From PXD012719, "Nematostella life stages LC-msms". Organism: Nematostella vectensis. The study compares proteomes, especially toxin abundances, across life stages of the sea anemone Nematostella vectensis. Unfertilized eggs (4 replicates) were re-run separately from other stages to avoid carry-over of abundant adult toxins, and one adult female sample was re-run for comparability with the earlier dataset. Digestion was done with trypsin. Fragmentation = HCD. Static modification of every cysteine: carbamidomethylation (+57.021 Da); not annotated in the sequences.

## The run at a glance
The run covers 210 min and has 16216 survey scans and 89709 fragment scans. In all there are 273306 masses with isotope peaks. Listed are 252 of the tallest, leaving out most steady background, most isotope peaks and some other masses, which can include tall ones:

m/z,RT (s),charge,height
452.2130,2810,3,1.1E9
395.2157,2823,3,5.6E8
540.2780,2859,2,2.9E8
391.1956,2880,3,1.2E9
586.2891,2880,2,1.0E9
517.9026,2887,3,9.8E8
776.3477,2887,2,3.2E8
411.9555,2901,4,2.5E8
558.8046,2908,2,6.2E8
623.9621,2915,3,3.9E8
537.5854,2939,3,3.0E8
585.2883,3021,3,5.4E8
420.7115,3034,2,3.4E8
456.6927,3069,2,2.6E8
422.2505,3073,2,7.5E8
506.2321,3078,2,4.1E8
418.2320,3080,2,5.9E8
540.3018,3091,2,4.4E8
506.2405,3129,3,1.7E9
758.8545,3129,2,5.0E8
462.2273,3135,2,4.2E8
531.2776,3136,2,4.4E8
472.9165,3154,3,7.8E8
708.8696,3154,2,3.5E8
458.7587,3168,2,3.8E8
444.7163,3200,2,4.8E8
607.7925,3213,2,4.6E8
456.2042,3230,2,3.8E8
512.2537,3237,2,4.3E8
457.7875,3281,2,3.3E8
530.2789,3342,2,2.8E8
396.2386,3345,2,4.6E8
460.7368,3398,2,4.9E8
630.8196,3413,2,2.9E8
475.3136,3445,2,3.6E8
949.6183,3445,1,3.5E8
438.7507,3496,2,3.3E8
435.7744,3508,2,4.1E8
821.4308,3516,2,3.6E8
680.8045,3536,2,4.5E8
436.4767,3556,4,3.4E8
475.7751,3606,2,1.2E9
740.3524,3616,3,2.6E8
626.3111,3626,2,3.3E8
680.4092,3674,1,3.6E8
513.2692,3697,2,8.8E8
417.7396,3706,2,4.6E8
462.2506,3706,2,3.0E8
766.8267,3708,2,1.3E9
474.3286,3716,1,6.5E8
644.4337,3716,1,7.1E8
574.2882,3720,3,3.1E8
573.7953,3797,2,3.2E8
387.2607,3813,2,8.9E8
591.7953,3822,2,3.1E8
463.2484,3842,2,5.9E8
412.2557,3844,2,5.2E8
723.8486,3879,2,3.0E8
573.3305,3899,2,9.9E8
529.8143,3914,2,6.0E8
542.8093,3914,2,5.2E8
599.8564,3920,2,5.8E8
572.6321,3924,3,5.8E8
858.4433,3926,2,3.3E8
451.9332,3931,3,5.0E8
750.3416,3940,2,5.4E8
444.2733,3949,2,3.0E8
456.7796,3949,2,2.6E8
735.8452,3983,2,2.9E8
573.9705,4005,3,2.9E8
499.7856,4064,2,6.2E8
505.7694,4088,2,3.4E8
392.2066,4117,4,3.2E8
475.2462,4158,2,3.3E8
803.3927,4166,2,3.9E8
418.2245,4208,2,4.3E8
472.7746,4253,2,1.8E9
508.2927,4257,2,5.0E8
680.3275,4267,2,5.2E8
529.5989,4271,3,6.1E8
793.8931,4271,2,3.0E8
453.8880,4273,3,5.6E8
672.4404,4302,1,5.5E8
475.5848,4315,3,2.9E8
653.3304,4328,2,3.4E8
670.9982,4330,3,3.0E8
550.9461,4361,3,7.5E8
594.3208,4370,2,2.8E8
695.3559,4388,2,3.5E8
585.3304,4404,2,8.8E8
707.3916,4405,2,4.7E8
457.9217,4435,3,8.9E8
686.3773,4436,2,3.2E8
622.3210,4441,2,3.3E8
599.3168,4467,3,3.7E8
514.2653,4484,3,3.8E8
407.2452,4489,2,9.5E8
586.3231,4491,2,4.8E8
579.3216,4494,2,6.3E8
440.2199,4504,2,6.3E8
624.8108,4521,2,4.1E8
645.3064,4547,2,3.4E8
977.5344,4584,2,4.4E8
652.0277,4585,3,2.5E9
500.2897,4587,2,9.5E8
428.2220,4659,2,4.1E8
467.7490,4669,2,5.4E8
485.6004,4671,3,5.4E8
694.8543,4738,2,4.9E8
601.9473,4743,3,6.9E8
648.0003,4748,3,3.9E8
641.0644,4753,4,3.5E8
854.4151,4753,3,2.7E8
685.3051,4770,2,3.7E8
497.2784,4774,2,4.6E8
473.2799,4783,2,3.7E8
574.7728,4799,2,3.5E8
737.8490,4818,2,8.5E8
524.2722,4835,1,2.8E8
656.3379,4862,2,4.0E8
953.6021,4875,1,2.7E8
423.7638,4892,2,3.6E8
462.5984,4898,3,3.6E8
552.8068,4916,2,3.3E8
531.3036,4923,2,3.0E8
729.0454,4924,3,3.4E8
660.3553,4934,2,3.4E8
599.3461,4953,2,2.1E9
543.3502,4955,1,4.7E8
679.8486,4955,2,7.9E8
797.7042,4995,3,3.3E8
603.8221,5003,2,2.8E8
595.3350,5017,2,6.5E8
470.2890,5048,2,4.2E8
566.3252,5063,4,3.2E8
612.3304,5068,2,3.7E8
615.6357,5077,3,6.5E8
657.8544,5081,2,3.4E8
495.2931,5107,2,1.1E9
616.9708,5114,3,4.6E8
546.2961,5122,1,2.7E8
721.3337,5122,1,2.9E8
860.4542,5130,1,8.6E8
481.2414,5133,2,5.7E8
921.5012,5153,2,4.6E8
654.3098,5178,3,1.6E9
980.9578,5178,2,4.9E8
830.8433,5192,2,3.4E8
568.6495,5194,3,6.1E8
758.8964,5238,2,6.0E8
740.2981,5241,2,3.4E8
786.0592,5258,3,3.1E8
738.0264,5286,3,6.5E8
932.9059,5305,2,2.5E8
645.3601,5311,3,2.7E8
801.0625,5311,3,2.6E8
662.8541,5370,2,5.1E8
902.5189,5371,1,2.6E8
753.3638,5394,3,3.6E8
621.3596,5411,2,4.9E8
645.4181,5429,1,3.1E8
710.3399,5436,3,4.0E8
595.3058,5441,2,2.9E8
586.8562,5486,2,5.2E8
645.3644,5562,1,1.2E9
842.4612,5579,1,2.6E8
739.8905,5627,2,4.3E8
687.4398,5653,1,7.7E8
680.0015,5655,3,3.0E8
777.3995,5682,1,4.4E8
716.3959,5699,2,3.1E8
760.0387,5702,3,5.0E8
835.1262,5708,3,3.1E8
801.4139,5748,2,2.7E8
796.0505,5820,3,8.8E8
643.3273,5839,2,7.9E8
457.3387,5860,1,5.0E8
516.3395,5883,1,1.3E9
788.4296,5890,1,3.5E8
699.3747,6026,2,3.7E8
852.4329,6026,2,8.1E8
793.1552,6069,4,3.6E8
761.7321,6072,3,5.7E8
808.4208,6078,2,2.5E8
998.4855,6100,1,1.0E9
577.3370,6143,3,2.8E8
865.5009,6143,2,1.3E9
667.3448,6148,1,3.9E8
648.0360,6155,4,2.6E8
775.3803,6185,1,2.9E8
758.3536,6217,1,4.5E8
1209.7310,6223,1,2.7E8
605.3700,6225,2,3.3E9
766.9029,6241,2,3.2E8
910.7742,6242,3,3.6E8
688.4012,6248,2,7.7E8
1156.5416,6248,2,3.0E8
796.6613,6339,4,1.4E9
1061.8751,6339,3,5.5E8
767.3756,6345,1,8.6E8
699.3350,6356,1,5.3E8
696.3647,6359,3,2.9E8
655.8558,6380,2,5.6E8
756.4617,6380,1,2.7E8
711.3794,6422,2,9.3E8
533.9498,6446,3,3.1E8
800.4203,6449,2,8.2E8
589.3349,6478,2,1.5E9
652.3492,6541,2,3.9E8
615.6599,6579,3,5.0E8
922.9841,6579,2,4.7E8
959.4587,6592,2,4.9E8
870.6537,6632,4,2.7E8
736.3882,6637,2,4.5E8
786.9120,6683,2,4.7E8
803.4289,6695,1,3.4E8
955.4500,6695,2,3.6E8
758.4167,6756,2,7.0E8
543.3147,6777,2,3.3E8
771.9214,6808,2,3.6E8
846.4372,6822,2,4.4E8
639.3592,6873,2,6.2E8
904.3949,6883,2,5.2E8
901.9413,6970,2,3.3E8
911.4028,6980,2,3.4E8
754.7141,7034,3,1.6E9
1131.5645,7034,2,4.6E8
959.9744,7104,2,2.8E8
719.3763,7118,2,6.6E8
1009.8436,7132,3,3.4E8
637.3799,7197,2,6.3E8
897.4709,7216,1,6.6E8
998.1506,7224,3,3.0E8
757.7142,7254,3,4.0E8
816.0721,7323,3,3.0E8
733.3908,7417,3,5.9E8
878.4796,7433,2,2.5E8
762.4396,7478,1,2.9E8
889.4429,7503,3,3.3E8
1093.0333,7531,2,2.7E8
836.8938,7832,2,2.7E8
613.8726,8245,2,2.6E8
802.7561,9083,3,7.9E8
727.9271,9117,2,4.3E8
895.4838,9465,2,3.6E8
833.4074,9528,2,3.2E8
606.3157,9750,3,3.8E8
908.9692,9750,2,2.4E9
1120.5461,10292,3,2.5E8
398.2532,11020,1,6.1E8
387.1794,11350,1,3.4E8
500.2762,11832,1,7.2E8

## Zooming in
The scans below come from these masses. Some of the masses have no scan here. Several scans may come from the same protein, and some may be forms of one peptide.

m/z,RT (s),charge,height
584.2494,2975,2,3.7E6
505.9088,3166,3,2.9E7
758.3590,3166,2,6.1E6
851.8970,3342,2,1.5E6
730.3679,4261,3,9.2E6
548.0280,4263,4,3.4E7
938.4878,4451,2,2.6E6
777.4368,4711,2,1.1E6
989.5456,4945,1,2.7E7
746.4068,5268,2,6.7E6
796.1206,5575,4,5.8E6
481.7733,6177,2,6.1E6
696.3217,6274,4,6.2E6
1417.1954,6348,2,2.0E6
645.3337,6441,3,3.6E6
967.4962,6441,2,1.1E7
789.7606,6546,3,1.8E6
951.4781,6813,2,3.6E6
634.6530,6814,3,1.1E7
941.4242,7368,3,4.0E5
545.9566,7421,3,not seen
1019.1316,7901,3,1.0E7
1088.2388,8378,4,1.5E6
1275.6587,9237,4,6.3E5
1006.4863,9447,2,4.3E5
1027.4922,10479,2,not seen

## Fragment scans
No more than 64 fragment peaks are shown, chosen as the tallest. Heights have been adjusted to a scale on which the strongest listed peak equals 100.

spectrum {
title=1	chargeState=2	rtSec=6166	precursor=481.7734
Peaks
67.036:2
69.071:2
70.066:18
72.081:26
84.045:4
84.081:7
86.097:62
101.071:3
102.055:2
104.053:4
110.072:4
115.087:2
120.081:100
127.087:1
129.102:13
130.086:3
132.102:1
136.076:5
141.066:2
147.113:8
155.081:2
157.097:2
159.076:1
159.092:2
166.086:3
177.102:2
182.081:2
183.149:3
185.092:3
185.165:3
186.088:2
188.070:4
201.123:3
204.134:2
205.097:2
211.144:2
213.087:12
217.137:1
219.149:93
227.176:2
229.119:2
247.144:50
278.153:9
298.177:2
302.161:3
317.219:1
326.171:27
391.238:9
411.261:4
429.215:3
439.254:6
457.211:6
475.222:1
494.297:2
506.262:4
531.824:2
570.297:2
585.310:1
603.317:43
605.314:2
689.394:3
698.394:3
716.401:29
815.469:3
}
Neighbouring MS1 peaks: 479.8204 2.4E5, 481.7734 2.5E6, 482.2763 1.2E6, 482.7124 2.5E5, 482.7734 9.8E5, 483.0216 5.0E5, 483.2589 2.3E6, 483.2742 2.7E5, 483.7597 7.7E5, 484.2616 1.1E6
Shortlist:
1. FVIPDIMK (99%)
Annotation: {"70.066": "immonium P", "72.081": "immonium V", "84.081": "immonium K-NH3", "86.097": "immonium L/I", "104.053": "immonium M", "120.081": "immonium F", "129.102": "y1-H2O", "130.086": "y1-NH3", "147.113": "y1", "183.149": "internal-IP-CO", "185.092": "internal-PD-CO", "201.123": "internal-DI-CO", "211.144": "internal-IP", "213.087": "internal-PD", "219.149": "a2", "229.119": "internal-DI", "247.144": "b2", "278.153": "y2", "302.161": "y5^2", "326.171": "internal-IPD", "391.238": "y3", "439.254": "internal-IPDI", "457.211": "internal-PDIM", "506.262": "y4", "585.310": "y5-H2O", "603.317": "y5", "698.394": "y6-H2O", "716.401": "y6", "815.469": "y7"}

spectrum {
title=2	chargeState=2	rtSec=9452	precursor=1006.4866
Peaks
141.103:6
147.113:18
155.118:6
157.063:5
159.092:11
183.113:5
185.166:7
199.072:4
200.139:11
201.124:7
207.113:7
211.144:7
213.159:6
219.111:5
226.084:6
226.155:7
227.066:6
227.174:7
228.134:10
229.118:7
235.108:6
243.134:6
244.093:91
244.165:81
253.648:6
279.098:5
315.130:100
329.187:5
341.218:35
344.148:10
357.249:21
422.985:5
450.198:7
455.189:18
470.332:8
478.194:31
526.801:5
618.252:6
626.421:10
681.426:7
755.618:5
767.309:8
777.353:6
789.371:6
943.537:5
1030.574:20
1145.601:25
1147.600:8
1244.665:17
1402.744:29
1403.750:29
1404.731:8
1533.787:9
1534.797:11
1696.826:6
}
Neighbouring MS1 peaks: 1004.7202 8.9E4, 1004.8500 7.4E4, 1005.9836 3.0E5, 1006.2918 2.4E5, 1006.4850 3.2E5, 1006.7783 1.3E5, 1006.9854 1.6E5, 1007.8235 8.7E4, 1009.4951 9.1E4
Shortlist:
1. DQAYMSAVDSWMGVLLPK isolated at M+1 (99%)
Annotation: {"147.113": "y1", "159.092": "immonium W", "185.166": "internal-VL-CO", "207.113": "internal-AY-CO", "211.144": "internal-LP", "213.159": "internal-VL", "226.084": "b2-H2O", "226.155": "y2-H2O", "227.066": "b2-NH3", "227.174": "internal-LL", "235.108": "internal-AY", "244.093": "b2", "244.165": "y2", "315.130": "b3", "357.249": "y3", "450.198": "a4", "470.332": "y4", "478.194": "b4", "626.421": "y6", "767.309": "b7", "943.537": "y8", "1030.574": "y9", "1145.601": "y10", "1244.665": "y11", "1402.744": "y13", "1403.750": "y13 isotope", "1533.787": "y14", "1534.797": "y14 isotope", "1696.826": "y15"}

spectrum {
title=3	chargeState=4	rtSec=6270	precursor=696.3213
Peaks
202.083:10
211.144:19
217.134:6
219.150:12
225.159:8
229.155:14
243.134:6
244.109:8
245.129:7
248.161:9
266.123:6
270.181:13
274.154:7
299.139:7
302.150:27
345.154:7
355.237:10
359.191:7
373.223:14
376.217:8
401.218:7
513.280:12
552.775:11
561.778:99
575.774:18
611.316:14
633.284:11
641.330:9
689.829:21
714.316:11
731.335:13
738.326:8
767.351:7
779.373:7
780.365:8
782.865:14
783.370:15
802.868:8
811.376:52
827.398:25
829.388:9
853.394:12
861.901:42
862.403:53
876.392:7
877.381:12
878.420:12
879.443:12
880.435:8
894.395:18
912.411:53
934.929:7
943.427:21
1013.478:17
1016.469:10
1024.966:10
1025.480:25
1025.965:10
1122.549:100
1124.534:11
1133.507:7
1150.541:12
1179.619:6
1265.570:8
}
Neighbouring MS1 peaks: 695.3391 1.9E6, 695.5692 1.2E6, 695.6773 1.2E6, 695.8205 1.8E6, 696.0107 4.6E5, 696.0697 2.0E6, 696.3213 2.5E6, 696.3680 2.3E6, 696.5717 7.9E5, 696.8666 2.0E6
Shortlist:
1. GPFVNSEYYTGWLDHWGEQHQTK isolated at M+3 (99%)
Annotation: {"202.083": "internal-NS", "217.134": "internal-PF-CO", "244.109": "internal-GW", "245.129": "internal-PF", "248.161": "y2", "266.123": "internal-QH", "274.154": "a3", "302.150": "b3", "345.154": "internal-TGW", "359.191": "y3-NH3", "373.223": "a4", "376.217": "y3", "401.218": "b4", "513.280": "y4", "575.774": "y9^2", "633.284": "y10^2", "641.330": "y5", "689.829": "y11^2", "714.316": "b7-NH3", "731.335": "b7", "782.865": "y12^2", "783.370": "y12^2 isotope", "802.868": "y13-NH3^2", "811.376": "y13^2", "827.398": "y7", "853.394": "y14-NH3^2", "861.901": "y14^2", "862.403": "y14^2 isotope", "876.392": "b8-H2O", "877.381": "b8-NH3", "894.395": "b8", "934.929": "y15-NH3^2", "943.427": "y15^2", "1013.478": "y8", "1016.469": "y16-NH3^2", "1024.966": "y16^2", "1133.507": "y9-NH3", "1150.541": "y9", "1265.570": "y10"}

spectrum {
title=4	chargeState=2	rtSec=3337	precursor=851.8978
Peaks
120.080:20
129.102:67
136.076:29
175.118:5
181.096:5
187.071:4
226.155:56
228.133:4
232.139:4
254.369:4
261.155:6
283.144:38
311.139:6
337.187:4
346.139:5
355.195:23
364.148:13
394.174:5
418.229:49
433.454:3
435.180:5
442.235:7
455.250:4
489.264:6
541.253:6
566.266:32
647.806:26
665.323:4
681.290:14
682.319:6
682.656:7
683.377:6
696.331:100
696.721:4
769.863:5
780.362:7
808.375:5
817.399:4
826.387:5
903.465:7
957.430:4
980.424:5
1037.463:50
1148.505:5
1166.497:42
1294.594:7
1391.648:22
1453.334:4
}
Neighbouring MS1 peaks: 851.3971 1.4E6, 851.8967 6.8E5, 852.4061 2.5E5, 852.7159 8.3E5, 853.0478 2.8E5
Shortlist:
1. YFPKEGEAVDYNGGR isolated at M+1 (99%)
Annotation: {"120.080": "immonium F", "136.076": "immonium Y", "175.118": "y1", "187.071": "internal-EG", "226.155": "internal-PK", "232.139": "y2", "283.144": "a2", "311.139": "b2", "337.187": "internal-PKE-H2O", "355.195": "internal-PKE", "566.266": "y5", "647.806": "y12^2", "665.323": "b5", "681.290": "y6", "696.331": "y13^2", "769.863": "y14^2", "780.362": "y7", "980.424": "y9", "1037.463": "y10", "1148.505": "y11-H2O", "1166.497": "y11", "1294.594": "y12", "1391.648": "y13"}

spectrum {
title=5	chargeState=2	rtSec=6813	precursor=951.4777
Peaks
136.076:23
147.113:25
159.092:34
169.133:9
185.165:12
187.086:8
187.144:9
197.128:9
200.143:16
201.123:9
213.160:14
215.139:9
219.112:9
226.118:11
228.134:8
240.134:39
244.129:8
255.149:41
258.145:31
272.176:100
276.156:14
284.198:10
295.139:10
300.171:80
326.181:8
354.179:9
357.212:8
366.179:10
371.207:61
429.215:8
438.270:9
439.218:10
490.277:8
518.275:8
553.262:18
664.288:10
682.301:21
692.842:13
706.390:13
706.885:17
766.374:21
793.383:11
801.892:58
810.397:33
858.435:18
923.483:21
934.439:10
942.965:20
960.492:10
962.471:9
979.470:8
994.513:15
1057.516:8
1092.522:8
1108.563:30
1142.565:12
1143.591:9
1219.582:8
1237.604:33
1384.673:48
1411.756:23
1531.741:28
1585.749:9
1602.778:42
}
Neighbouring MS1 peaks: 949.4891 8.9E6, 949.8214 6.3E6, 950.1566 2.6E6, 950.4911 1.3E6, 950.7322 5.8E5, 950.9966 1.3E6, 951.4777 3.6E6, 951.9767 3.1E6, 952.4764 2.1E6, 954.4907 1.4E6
Shortlist:
1. WLAFFENALKENYEK (99%)
Annotation: {"136.076": "immonium Y", "147.113": "y1", "159.092": "immonium W", "219.112": "internal-AF", "258.145": "y2-H2O", "272.176": "a2", "276.156": "y2", "300.171": "b2", "366.179": "internal-AFF", "371.207": "b3", "439.218": "y3", "490.277": "a4", "518.275": "b4", "553.262": "y4", "664.288": "y5-H2O", "682.301": "y5", "692.842": "y11^2", "766.374": "y12^2", "801.892": "y13^2", "810.397": "y6", "858.435": "y14^2", "923.483": "y7", "942.965": "precursor-NH3^2", "979.470": "b8", "994.513": "y8", "1108.563": "y9", "1237.604": "y10", "1384.673": "y11", "1531.741": "y12", "1585.749": "y13-NH3", "1602.778": "y13"}

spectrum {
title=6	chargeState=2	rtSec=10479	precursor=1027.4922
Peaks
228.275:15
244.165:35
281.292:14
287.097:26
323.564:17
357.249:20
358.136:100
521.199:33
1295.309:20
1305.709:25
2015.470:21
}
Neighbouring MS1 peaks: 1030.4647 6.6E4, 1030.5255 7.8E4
Shortlist:
1. (+43.01)-DQAYMSAVDSWMGVLLPK (40%)
2. something else (60%)
Annotation: {"244.165": "y2", "287.097": "b2", "357.249": "y3", "358.136": "b3", "521.199": "b4"}

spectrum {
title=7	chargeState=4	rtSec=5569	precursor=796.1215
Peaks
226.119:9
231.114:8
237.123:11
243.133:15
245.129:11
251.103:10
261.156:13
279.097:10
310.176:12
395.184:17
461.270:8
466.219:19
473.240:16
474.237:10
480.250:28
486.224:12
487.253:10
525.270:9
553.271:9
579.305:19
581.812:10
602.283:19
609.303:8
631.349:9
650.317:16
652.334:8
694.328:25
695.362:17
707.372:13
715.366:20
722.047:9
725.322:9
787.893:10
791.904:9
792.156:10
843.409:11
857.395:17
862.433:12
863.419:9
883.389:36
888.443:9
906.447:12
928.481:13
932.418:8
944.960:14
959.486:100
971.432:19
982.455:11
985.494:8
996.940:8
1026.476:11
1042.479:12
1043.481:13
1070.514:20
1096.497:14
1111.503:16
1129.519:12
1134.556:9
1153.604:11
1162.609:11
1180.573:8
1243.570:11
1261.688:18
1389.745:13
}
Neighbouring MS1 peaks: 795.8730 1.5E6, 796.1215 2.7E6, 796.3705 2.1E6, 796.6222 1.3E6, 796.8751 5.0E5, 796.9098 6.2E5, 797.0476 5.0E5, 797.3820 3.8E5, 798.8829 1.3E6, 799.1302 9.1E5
Shortlist:
1. AWHAIDYNASYDAQKEETQPFIEYYK isolated at M+1 (99%)
Annotation: {"226.119": "internal-QP", "237.123": "y3^2", "243.133": "internal-IE", "245.129": "internal-PF", "251.103": "internal-SY", "279.097": "internal-DY", "310.176": "y2", "395.184": "b3", "466.219": "b4", "473.240": "y3", "474.237": "internal-TQPF", "480.250": "y7^2", "486.224": "b8^2", "487.253": "internal-PFIE", "579.305": "b5", "602.283": "y4", "650.317": "y10-H2O^2", "694.328": "b6", "715.366": "y5", "787.893": "y12^2", "843.409": "y13-NH3^2", "857.395": "b7", "862.433": "y6", "932.418": "b16^2", "944.960": "y15^2", "959.486": "y7", "971.432": "b8", "996.940": "b17^2", "1026.476": "y16^2", "1042.479": "b9", "1043.481": "b9 isotope", "1070.514": "y8-NH3", "1096.497": "y18-H2O^2", "1111.503": "b19^2", "1129.519": "b10"}

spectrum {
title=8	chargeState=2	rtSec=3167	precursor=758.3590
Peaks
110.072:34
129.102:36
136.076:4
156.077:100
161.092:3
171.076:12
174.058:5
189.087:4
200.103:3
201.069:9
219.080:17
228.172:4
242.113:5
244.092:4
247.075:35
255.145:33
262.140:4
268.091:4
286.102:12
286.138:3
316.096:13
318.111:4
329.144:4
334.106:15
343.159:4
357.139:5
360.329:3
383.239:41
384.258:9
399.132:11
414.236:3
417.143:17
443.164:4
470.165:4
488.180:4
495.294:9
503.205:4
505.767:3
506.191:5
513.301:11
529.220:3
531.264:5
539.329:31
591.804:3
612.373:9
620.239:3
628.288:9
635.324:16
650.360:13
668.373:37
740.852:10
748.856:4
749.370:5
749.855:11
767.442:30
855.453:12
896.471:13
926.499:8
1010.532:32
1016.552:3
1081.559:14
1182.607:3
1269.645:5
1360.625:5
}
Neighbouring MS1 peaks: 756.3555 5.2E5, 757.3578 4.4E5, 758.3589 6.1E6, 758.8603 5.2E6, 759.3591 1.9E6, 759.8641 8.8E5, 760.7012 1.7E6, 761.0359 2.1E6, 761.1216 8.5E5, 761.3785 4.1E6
Shortlist:
1. MDSTANEVEGVKVH (99%)
Annotation: {"110.072": "immonium H", "156.077": "y1", "161.092": "internal-ST-CO", "171.076": "internal-ST-H2O", "189.087": "internal-ST", "219.080": "a2", "228.172": "internal-VK", "244.092": "internal-NE", "247.075": "b2", "255.145": "y2", "286.138": "internal-VEG", "316.096": "b3-H2O", "334.106": "b3", "343.159": "internal-NEV", "383.239": "y3", "384.258": "internal-GVKV", "414.236": "internal-EGVK", "417.143": "b4-H2O", "488.180": "b5-H2O", "505.767": "y9^2", "506.191": "b5", "539.329": "y5", "591.804": "y11^2", "620.239": "b6", "635.324": "y12^2", "650.360": "y6-H2O", "668.373": "y6", "767.442": "y7", "1010.532": "y9", "1081.559": "y10", "1182.607": "y11", "1269.645": "y12", "1360.625": "b13"}

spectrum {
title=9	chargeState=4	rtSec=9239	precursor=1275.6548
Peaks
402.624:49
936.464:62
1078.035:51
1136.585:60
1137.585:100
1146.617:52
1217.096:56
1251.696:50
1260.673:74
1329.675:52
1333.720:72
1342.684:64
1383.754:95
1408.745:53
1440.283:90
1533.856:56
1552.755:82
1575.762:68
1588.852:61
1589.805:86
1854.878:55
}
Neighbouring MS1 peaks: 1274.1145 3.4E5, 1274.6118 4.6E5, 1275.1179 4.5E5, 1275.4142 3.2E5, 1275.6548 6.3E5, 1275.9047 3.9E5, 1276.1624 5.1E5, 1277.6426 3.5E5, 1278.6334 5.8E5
Shortlist: unassigned

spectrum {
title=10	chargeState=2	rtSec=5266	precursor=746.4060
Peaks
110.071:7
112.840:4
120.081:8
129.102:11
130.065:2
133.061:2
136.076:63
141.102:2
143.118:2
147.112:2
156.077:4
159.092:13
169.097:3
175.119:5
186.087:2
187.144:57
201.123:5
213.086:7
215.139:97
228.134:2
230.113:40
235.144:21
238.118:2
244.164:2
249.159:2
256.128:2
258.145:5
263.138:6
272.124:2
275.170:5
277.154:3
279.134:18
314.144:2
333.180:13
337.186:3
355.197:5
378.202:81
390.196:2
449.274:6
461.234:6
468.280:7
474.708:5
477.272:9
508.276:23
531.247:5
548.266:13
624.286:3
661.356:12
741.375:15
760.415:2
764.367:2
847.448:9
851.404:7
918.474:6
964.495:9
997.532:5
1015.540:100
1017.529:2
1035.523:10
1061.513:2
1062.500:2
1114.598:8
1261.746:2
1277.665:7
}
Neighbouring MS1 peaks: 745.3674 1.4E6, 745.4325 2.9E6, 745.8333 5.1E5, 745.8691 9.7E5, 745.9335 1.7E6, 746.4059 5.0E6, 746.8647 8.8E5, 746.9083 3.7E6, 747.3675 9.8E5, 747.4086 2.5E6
Shortlist:
1. TLYVPASVLSADQK (99%)
Annotation: {"129.102": "y1-H2O", "136.076": "immonium Y", "141.102": "internal-PA-CO", "147.112": "y1", "169.097": "internal-PA", "187.144": "a2", "201.123": "internal-LS", "215.139": "b2", "235.144": "internal-YV-CO", "238.118": "internal-PAS-H2O", "249.159": "internal-LY-CO", "256.128": "internal-PAS", "258.145": "y2-NH3", "263.138": "internal-YV", "275.170": "y2", "277.154": "internal-LY", "355.197": "internal-VPAS", "378.202": "b3", "390.196": "y3", "449.274": "a4", "461.234": "y4", "468.280": "internal-PASVL", "477.272": "b4", "508.276": "y10^2", "531.247": "y5-NH3", "548.266": "y5", "661.356": "y6", "760.415": "y7", "847.448": "y8", "918.474": "y9", "997.532": "y10-H2O", "1015.540": "y10", "1114.598": "y11", "1277.665": "y12"}

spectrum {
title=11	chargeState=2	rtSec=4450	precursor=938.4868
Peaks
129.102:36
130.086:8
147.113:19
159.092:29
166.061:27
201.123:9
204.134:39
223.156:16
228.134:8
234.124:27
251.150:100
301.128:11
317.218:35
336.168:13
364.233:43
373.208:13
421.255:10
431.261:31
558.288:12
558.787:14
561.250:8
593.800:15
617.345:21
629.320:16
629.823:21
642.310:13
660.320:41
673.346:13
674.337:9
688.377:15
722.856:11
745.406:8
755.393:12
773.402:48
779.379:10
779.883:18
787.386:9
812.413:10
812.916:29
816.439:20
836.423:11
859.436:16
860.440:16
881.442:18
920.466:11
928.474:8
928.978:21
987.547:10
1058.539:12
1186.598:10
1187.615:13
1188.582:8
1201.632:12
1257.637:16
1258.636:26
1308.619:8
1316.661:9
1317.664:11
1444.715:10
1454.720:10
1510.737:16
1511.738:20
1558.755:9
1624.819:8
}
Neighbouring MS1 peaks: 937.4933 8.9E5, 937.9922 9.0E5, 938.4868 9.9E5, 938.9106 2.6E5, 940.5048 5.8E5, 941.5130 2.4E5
Shortlist:
1. VPYKEGDIATDIEQLGK (40%)
2. RVGDTMLGVITQCIQGK (20%)
3. something else (40%)
More than one sequence is compatible with the scan.
Annotation (first sequence): {"129.102": "y1-H2O", "130.086": "y1-NH3", "147.113": "y1", "204.134": "y2", "317.218": "y3", "674.337": "b6"}

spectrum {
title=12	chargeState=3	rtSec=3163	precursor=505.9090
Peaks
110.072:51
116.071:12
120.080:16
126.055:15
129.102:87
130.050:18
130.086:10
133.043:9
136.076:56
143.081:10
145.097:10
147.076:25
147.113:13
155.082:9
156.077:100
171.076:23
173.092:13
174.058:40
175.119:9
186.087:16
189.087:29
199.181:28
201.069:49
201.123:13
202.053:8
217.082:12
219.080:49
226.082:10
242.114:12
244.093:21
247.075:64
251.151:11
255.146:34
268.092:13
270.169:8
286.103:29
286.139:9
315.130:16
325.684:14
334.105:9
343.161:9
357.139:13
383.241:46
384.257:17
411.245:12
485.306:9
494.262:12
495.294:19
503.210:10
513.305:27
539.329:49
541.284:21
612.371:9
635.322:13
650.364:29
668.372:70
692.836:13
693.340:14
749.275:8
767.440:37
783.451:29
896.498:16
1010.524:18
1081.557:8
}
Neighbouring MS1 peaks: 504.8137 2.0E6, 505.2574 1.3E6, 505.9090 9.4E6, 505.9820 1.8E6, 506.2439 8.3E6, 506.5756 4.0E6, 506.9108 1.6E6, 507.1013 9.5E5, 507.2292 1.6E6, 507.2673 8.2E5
Same neutral mass as scan 8, at another charge and at about the same time. Recurring here: scan 8's y2, y3, y5, y6, y7, y9, y10 and y12^2.
Shortlist:
1. MDSTANEVEGVKVH (99%)
Annotation: {"110.072": "immonium H", "145.097": "internal-TA-CO", "155.082": "internal-TA-H2O", "156.077": "y1", "171.076": "internal-ST-H2O", "173.092": "internal-TA", "186.087": "internal-AN", "189.087": "internal-ST", "219.080": "a2", "226.082": "internal-NE-H2O", "244.093": "internal-NE", "247.075": "b2", "255.146": "y2", "270.169": "y5^2", "286.139": "internal-VEG", "315.130": "internal-ANE", "325.684": "y6-H2O^2", "334.105": "b3", "343.161": "internal-NEV", "383.241": "y3", "384.257": "internal-GVKV", "539.329": "y5", "541.284": "y10^2", "635.322": "y12^2", "650.364": "y6-H2O", "668.372": "y6", "692.836": "y13^2", "693.340": "y13^2 isotope", "749.275": "b7", "767.440": "y7", "1010.524": "y9", "1081.557": "y10"}

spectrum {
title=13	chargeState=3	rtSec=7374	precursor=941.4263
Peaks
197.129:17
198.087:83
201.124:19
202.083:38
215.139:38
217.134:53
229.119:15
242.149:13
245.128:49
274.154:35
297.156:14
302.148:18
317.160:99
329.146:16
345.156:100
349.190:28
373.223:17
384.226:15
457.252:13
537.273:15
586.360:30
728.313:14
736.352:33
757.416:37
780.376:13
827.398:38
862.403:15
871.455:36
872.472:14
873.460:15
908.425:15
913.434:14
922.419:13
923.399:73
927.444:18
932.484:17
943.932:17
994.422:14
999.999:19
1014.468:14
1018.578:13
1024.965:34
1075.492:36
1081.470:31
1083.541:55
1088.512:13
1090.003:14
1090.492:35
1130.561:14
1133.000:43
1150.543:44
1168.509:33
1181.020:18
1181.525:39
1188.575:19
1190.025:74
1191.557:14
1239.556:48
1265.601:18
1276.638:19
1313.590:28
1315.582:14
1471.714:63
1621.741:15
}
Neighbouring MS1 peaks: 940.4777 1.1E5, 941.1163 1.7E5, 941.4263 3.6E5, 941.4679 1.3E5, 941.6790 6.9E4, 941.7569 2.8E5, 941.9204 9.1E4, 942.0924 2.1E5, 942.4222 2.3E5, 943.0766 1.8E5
Shortlist:
1. (+43.01)-GPFVNSEYYTGWLDHWGEQHQTK (35%)
2. something else (65%)
Annotation: {"198.087": "b2", "317.160": "a3", "345.156": "b3", "827.398": "y7", "1024.965": "y16^2", "1133.000": "y18^2", "1150.543": "y9", "1181.020": "y19-H2O^2", "1181.525": "y19-H2O^2 isotope", "1190.025": "y19^2", "1239.556": "y20^2", "1621.741": "y13"}

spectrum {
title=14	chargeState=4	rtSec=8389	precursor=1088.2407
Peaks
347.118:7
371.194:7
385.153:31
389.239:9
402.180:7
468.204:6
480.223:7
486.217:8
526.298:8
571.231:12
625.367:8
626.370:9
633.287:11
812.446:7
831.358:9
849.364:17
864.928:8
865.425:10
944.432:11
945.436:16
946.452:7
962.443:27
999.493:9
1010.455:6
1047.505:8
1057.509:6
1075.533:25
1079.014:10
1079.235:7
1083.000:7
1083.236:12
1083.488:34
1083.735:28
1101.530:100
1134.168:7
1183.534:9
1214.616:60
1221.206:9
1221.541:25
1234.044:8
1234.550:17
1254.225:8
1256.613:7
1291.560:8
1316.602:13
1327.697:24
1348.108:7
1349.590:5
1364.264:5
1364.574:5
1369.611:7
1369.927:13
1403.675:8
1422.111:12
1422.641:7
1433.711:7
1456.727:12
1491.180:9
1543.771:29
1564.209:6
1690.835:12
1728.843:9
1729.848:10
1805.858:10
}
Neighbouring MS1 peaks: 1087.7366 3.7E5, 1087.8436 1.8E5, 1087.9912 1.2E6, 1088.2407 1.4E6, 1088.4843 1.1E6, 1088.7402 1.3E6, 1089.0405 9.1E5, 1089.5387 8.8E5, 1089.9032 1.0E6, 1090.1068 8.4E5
Shortlist:
1. QICWVDFCIFHFIDGNMFECPEVFEKENTEHLEK isolated at M+2 (90%)
Annotation: {"385.153": "b3-NH3", "389.239": "y3", "402.180": "b3", "526.298": "y4", "571.231": "b4-NH3", "864.928": "y14^2", "865.425": "y14^2 isotope", "1083.000": "y17^2", "1083.236": "precursor-H2O^4", "1083.488": "precursor-NH3^4", "1083.735": "precursor-NH3^4 isotope", "1221.206": "y29^3", "1221.541": "b19-H2O^2", "1234.044": "y20^2", "1234.550": "y20^2 isotope", "1254.225": "y30^3", "1256.613": "y10", "1291.560": "y21^2", "1348.108": "y22^2", "1369.611": "b10", "1403.675": "y11", "1728.843": "y14", "1729.848": "y14 isotope"}

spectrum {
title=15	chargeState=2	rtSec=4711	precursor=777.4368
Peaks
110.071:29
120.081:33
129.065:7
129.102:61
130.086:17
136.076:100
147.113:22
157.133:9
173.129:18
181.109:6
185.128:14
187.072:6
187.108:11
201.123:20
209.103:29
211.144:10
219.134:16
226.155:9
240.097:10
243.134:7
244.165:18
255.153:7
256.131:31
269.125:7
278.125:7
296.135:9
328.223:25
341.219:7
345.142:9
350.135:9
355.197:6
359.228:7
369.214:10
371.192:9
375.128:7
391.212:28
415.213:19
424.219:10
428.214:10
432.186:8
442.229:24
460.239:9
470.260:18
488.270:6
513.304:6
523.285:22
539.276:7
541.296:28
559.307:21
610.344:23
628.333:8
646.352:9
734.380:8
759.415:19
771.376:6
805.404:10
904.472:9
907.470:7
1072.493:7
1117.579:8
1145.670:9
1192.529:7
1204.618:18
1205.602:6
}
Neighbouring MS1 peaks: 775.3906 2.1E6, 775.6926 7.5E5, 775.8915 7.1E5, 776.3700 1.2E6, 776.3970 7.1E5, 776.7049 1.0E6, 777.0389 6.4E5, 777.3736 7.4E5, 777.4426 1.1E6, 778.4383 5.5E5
Shortlist:
1. HASLPDIPIPPATPK (95%)
Annotation: {"110.071": "immonium H", "129.102": "y1-H2O", "130.086": "y1-NH3", "147.113": "y1", "181.109": "a2", "209.103": "b2", "226.155": "y2-H2O", "244.165": "y2", "278.125": "b3-H2O", "296.135": "b3", "369.214": "internal-ASLP", "391.212": "b4-H2O", "513.304": "y5", "734.380": "b7", "1145.670": "y11"}

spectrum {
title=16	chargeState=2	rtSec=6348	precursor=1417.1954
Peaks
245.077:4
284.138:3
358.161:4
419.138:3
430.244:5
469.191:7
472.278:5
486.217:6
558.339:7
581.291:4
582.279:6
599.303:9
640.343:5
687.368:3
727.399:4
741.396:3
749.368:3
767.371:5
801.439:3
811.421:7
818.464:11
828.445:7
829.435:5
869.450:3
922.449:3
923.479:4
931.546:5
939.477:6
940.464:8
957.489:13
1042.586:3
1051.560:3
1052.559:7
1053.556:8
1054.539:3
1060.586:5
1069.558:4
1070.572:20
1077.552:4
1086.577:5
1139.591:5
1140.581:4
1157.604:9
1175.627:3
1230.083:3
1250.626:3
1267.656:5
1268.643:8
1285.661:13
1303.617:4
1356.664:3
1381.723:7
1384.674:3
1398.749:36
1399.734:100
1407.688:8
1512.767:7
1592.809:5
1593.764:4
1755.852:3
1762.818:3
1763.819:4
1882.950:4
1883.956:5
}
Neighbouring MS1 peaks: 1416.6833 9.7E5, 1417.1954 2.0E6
Shortlist:
1. LLFHETQTVYEDVFADKTFEEAAK isolated at M+2 (60%)
2. something else (40%)
Annotation: {"640.343": "b5", "741.396": "b6", "869.450": "b7", "922.449": "y16-H2O^2", "923.479": "y8", "1051.560": "b9-H2O", "1052.559": "b9-H2O isotope", "1053.556": "b9-H2O 2nd isotope", "1069.558": "b9", "1407.688": "precursor-NH3^2", "1762.818": "y15", "1763.819": "y15 isotope"}

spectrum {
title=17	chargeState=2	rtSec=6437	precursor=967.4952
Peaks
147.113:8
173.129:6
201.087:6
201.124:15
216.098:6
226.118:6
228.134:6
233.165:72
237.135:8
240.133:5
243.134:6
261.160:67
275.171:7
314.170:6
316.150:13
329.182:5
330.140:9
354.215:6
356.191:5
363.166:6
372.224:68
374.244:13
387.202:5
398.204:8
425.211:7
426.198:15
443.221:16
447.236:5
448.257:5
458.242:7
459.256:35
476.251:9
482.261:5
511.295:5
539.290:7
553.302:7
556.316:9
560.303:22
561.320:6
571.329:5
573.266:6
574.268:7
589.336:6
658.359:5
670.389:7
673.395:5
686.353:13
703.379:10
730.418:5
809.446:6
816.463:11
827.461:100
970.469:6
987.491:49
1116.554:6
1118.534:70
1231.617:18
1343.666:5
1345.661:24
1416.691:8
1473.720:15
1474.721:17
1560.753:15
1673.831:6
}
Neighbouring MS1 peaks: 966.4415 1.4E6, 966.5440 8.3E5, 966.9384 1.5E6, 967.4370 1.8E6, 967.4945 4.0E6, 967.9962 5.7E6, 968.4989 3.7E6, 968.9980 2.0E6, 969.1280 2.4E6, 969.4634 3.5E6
Shortlist:
1. FILSGANIMCPGLTSPGAK (99%)
Annotation: {"147.113": "y1", "201.124": "y2-NH3", "216.098": "internal-SGA", "226.118": "internal-PGA", "228.134": "internal-NI", "233.165": "a2", "261.160": "b2", "275.171": "y3", "329.182": "internal-LSGA", "330.140": "internal-SGAN", "354.215": "y4-H2O", "356.191": "internal-GANI", "372.224": "y4", "374.244": "b3", "459.256": "y5", "553.302": "internal-PGLTSP", "560.303": "y6", "571.329": "b6-H2O", "589.336": "b6", "673.395": "y7", "686.353": "b7-NH3", "703.379": "b7", "809.446": "y9-H2O", "816.463": "b8", "827.461": "y9", "970.469": "y10-NH3", "987.491": "y10", "1118.534": "y11", "1231.617": "y12", "1345.661": "y13", "1416.691": "y14", "1473.720": "y15", "1474.721": "y15 isotope", "1560.753": "y16", "1673.831": "y17"}

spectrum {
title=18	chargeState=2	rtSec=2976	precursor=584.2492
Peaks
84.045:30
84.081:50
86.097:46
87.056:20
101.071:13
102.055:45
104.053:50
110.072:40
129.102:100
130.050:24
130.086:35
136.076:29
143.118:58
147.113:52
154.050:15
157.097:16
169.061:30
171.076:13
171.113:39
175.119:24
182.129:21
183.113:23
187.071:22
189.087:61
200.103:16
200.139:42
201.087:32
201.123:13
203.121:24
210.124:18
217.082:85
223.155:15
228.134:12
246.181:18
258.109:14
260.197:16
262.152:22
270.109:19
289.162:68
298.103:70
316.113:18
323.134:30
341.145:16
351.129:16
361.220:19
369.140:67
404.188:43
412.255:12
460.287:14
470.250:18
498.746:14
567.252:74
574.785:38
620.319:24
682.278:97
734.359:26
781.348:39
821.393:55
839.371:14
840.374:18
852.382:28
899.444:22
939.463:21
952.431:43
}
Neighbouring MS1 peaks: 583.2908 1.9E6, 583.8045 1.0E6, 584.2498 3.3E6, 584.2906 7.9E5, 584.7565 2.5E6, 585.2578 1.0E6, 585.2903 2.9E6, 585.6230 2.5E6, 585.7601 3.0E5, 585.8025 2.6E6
Shortlist:
1. EGEAVDYN(+0.98)GGR (99%)
Annotation: {"84.045": "immonium E-H2O", "102.055": "a1", "136.076": "immonium Y", "169.061": "b2-H2O", "175.119": "y1", "187.071": "b2", "258.109": "internal-GEA", "289.162": "y3", "298.103": "b3-H2O", "316.113": "b3", "369.140": "b4-H2O", "404.188": "y4", "567.252": "y5", "682.278": "y6", "781.348": "y7", "852.382": "y8"}

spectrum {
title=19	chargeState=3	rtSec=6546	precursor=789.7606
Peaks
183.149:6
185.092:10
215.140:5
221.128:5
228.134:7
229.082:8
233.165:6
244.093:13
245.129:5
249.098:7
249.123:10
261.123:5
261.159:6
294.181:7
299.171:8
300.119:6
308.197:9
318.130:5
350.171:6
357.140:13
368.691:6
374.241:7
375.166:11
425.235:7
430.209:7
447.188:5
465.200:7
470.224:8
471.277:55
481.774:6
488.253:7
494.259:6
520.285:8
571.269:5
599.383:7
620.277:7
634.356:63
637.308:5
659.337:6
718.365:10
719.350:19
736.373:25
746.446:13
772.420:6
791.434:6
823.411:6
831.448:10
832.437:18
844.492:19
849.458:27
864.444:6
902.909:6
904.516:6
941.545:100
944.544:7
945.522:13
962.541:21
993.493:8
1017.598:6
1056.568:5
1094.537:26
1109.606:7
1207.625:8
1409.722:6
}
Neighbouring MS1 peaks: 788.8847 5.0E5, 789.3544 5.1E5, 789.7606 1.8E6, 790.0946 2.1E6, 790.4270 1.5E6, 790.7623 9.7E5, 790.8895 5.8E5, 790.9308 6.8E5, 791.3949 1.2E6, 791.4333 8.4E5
Shortlist:
1. QHLGSNVILFTTDPPIPYNLK (99%)
Annotation: {"221.128": "internal-FT-CO", "228.134": "internal-NL", "233.165": "internal-LF-CO", "249.098": "b2-NH3", "249.123": "internal-FT", "261.123": "internal-PY", "261.159": "internal-LF", "300.119": "internal-TTD-H2O", "308.197": "internal-PPI", "318.130": "internal-TTD", "350.171": "internal-FTT", "368.691": "b7^2", "374.241": "y3", "375.166": "internal-PYN", "425.235": "b8^2", "465.200": "internal-FTTD", "471.277": "y8^2", "481.774": "b9^2", "488.253": "internal-IPYN", "620.277": "b6-NH3", "634.356": "y5", "637.308": "b6", "718.365": "b7-H2O", "719.350": "b7-NH3", "736.373": "b7", "831.448": "b8-H2O", "832.437": "b8-NH3", "844.492": "y7", "849.458": "b8", "941.545": "y8", "945.522": "b9-NH3", "962.541": "b9", "1056.568": "y9", "1109.606": "b10"}

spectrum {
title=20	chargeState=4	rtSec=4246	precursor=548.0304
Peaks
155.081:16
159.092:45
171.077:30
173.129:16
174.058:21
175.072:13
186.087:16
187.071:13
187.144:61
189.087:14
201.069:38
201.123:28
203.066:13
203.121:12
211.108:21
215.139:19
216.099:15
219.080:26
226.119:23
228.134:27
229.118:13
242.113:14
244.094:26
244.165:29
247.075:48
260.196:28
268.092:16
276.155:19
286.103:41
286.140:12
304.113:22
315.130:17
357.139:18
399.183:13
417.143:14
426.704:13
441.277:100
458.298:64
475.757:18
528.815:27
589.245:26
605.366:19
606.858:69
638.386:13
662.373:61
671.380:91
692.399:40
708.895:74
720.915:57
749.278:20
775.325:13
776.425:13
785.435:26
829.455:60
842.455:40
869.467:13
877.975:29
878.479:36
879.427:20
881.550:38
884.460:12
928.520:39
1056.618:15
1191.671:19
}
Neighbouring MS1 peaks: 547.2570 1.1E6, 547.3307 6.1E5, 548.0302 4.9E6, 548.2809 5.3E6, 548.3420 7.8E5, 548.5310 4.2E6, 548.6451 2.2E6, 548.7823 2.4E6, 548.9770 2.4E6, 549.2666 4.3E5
Against scan 12, the neutral mass is about 673.39 Da heavier. The peaks in common include that scan's b2 and b7. Shifted by that mass, divided by the ion's charge: scan 12's y1 to 829.455 (y7 here), y2 to 928.520 (y8 here), y3 to 1056.618 (y9 here), y5^2 to 606.858 (y11^2 here), y10^2 to 877.975 (y16^2 here).
Shortlist:
1. MDSTANEVEGVKVHSFPTIK (99%)
Annotation: {"171.077": "internal-ST-H2O", "175.072": "internal-DS-CO", "186.087": "internal-AN", "187.071": "internal-EG", "187.144": "internal-TI-CO", "189.087": "internal-ST", "201.123": "internal-EV-CO", "203.066": "internal-DS", "211.108": "internal-EV-H2O", "215.139": "internal-TI", "216.099": "internal-NE-CO", "219.080": "a2", "229.118": "internal-EV", "244.094": "internal-NE", "247.075": "b2", "260.196": "y2", "286.103": "internal-DST-H2O", "286.140": "internal-VEG", "304.113": "internal-DST", "315.130": "internal-ANE", "417.143": "b4-H2O", "458.298": "y4", "528.815": "y9^2", "605.366": "y5", "606.858": "y11^2", "662.373": "y12-H2O^2", "671.380": "y12^2", "692.399": "y6", "720.915": "y13^2", "749.278": "b7", "776.425": "y14-H2O^2", "785.435": "y14^2", "829.455": "y7", "842.455": "y15^2", "869.467": "y16-NH3^2", "877.975": "y16^2", "878.479": "y16^2 isotope", "928.520": "y8", "1056.618": "y9"}

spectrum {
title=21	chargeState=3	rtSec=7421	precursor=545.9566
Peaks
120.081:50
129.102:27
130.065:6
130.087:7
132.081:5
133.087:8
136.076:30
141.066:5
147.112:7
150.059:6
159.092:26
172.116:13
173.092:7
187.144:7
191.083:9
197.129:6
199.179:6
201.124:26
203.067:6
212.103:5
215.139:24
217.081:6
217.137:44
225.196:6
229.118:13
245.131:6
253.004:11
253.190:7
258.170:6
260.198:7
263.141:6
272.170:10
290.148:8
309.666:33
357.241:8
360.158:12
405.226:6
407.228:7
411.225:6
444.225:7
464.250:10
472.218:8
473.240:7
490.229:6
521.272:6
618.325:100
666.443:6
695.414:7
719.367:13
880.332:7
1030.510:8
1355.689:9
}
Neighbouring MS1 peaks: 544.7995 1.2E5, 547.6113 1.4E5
Shortlist:
1. MIDILSELTPGGPYK isolated at M+2 (99%)
Annotation: {"129.102": "y1-H2O", "130.087": "y1-NH3", "136.076": "immonium Y", "147.112": "y1", "187.144": "internal-LT-CO", "197.129": "internal-LT-H2O", "201.124": "internal-LS", "212.103": "internal-PGG", "215.139": "internal-LT", "217.081": "internal-SE", "217.137": "a2", "229.118": "internal-ID", "245.131": "b2", "309.666": "y6^2", "360.158": "b3", "407.228": "y3", "464.250": "y4", "472.218": "internal-PGGPY", "473.240": "b4", "521.272": "y5", "618.325": "y6", "719.367": "y7", "1030.510": "y10-H2O"}

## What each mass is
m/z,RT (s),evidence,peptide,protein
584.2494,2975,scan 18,EGEAVDYN(+0.98)GGR,Protein disulfide-isomerase (A7SHH5)
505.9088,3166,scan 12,MDSTANEVEGVKVH,Protein disulfide-isomerase (A7SHH5)
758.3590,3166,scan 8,MDSTANEVEGVKVH,Protein disulfide-isomerase (A7SHH5)
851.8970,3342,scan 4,YFPKEGEAVDYNGGR isolated at M+1,Protein disulfide-isomerase (A7SHH5)
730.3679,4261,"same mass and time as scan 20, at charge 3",MDSTANEVEGVKVHSFPTIK,Protein disulfide-isomerase (A7SHH5)
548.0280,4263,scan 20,MDSTANEVEGVKVHSFPTIK,Protein disulfide-isomerase (A7SHH5)
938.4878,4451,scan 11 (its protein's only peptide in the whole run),VPYKEGDIATDIEQLGK (only a guess),"Orn/DAP/Arg decarboxylase 2 N-terminal domain-containing protein (A7T5T4), if the peptide is right (rests on one peptide)"
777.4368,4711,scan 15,HASLPDIPIPPATPK,Beta-galactosidase (A7S8R3)
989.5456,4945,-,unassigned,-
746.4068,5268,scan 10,TLYVPASVLSADQK,Beta-galactosidase (A7S8R3)
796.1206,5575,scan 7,AWHAIDYNASYDAQKEETQPFIEYYK isolated at M+1,Glutathione transferase (A7SC12)
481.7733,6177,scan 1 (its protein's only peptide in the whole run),FVIPDIMK,Protein DD3-3 (A7S197) (rests on one peptide)
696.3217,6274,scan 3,GPFVNSEYYTGWLDHWGEQHQTK isolated at M+3,Beta-galactosidase (A7S8R3)
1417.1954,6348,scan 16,LLFHETQTVYEDVFADKTFEEAAK isolated at M+2 (uncertain),"Glutathione transferase (A7SC12), if the peptide is right"
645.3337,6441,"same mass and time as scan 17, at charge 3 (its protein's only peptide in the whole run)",FILSGANIMCPGLTSPGAK,Pre-PUA domain-containing protein (A7T6F7) (rests on one peptide)
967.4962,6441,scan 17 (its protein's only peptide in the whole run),FILSGANIMCPGLTSPGAK,Pre-PUA domain-containing protein (A7T6F7) (rests on one peptide)
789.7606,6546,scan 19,QHLGSNVILFTTDPPIPYNLK,Beta-galactosidase (A7S8R3)
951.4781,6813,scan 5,WLAFFENALKENYEK,Glutathione transferase (A7SC12)
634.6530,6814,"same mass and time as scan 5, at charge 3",WLAFFENALKENYEK,Glutathione transferase (A7SC12)
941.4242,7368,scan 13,(+43.01)-GPFVNSEYYTGWLDHWGEQHQTK (only a guess),"Beta-galactosidase (A7S8R3), if the peptide is right"
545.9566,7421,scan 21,MIDILSELTPGGPYK isolated at M+2,Beta-galactosidase (A7S8R3)
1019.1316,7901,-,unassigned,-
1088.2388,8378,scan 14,QICWVDFCIFHFIDGNMFECPEVFEKENTEHLEK isolated at M+2,Glutathione transferase (A7SC12)
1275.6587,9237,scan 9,unassigned,-
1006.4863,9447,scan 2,DQAYMSAVDSWMGVLLPK isolated at M+1,Beta-galactosidase (A7S8R3)
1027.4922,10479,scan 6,(+43.01)-DQAYMSAVDSWMGVLLPK (only a guess),"Beta-galactosidase (A7S8R3), if the peptide is right"

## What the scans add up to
- Scans 2, 3, 10, 15, 19 and 21: 6 peptides of Beta-galactosidase (NEMVEDRAFT_v1g167821, A7S8R3). These scans cover residues 145-162, 203-223, 256-278, 356-370, 384-398 and 592-605 of its 652 residues. Scans 6 and 13 may belong here too.
- Scans 4, 8, 12, 18 and 20: 4 peptides of Protein disulfide-isomerase (NEMVEDRAFT_v1g118540, A7SHH5). These scans cover residues 422-456 of its 481 residues.
- Scans 5, 7 and 14: 3 peptides of Glutathione transferase (NEMVEDRAFT_v1g188039, A7SC12). These scans cover residues 116-141, 148-162 and 172-205 of its 235 residues. Scan 16 may belong here too.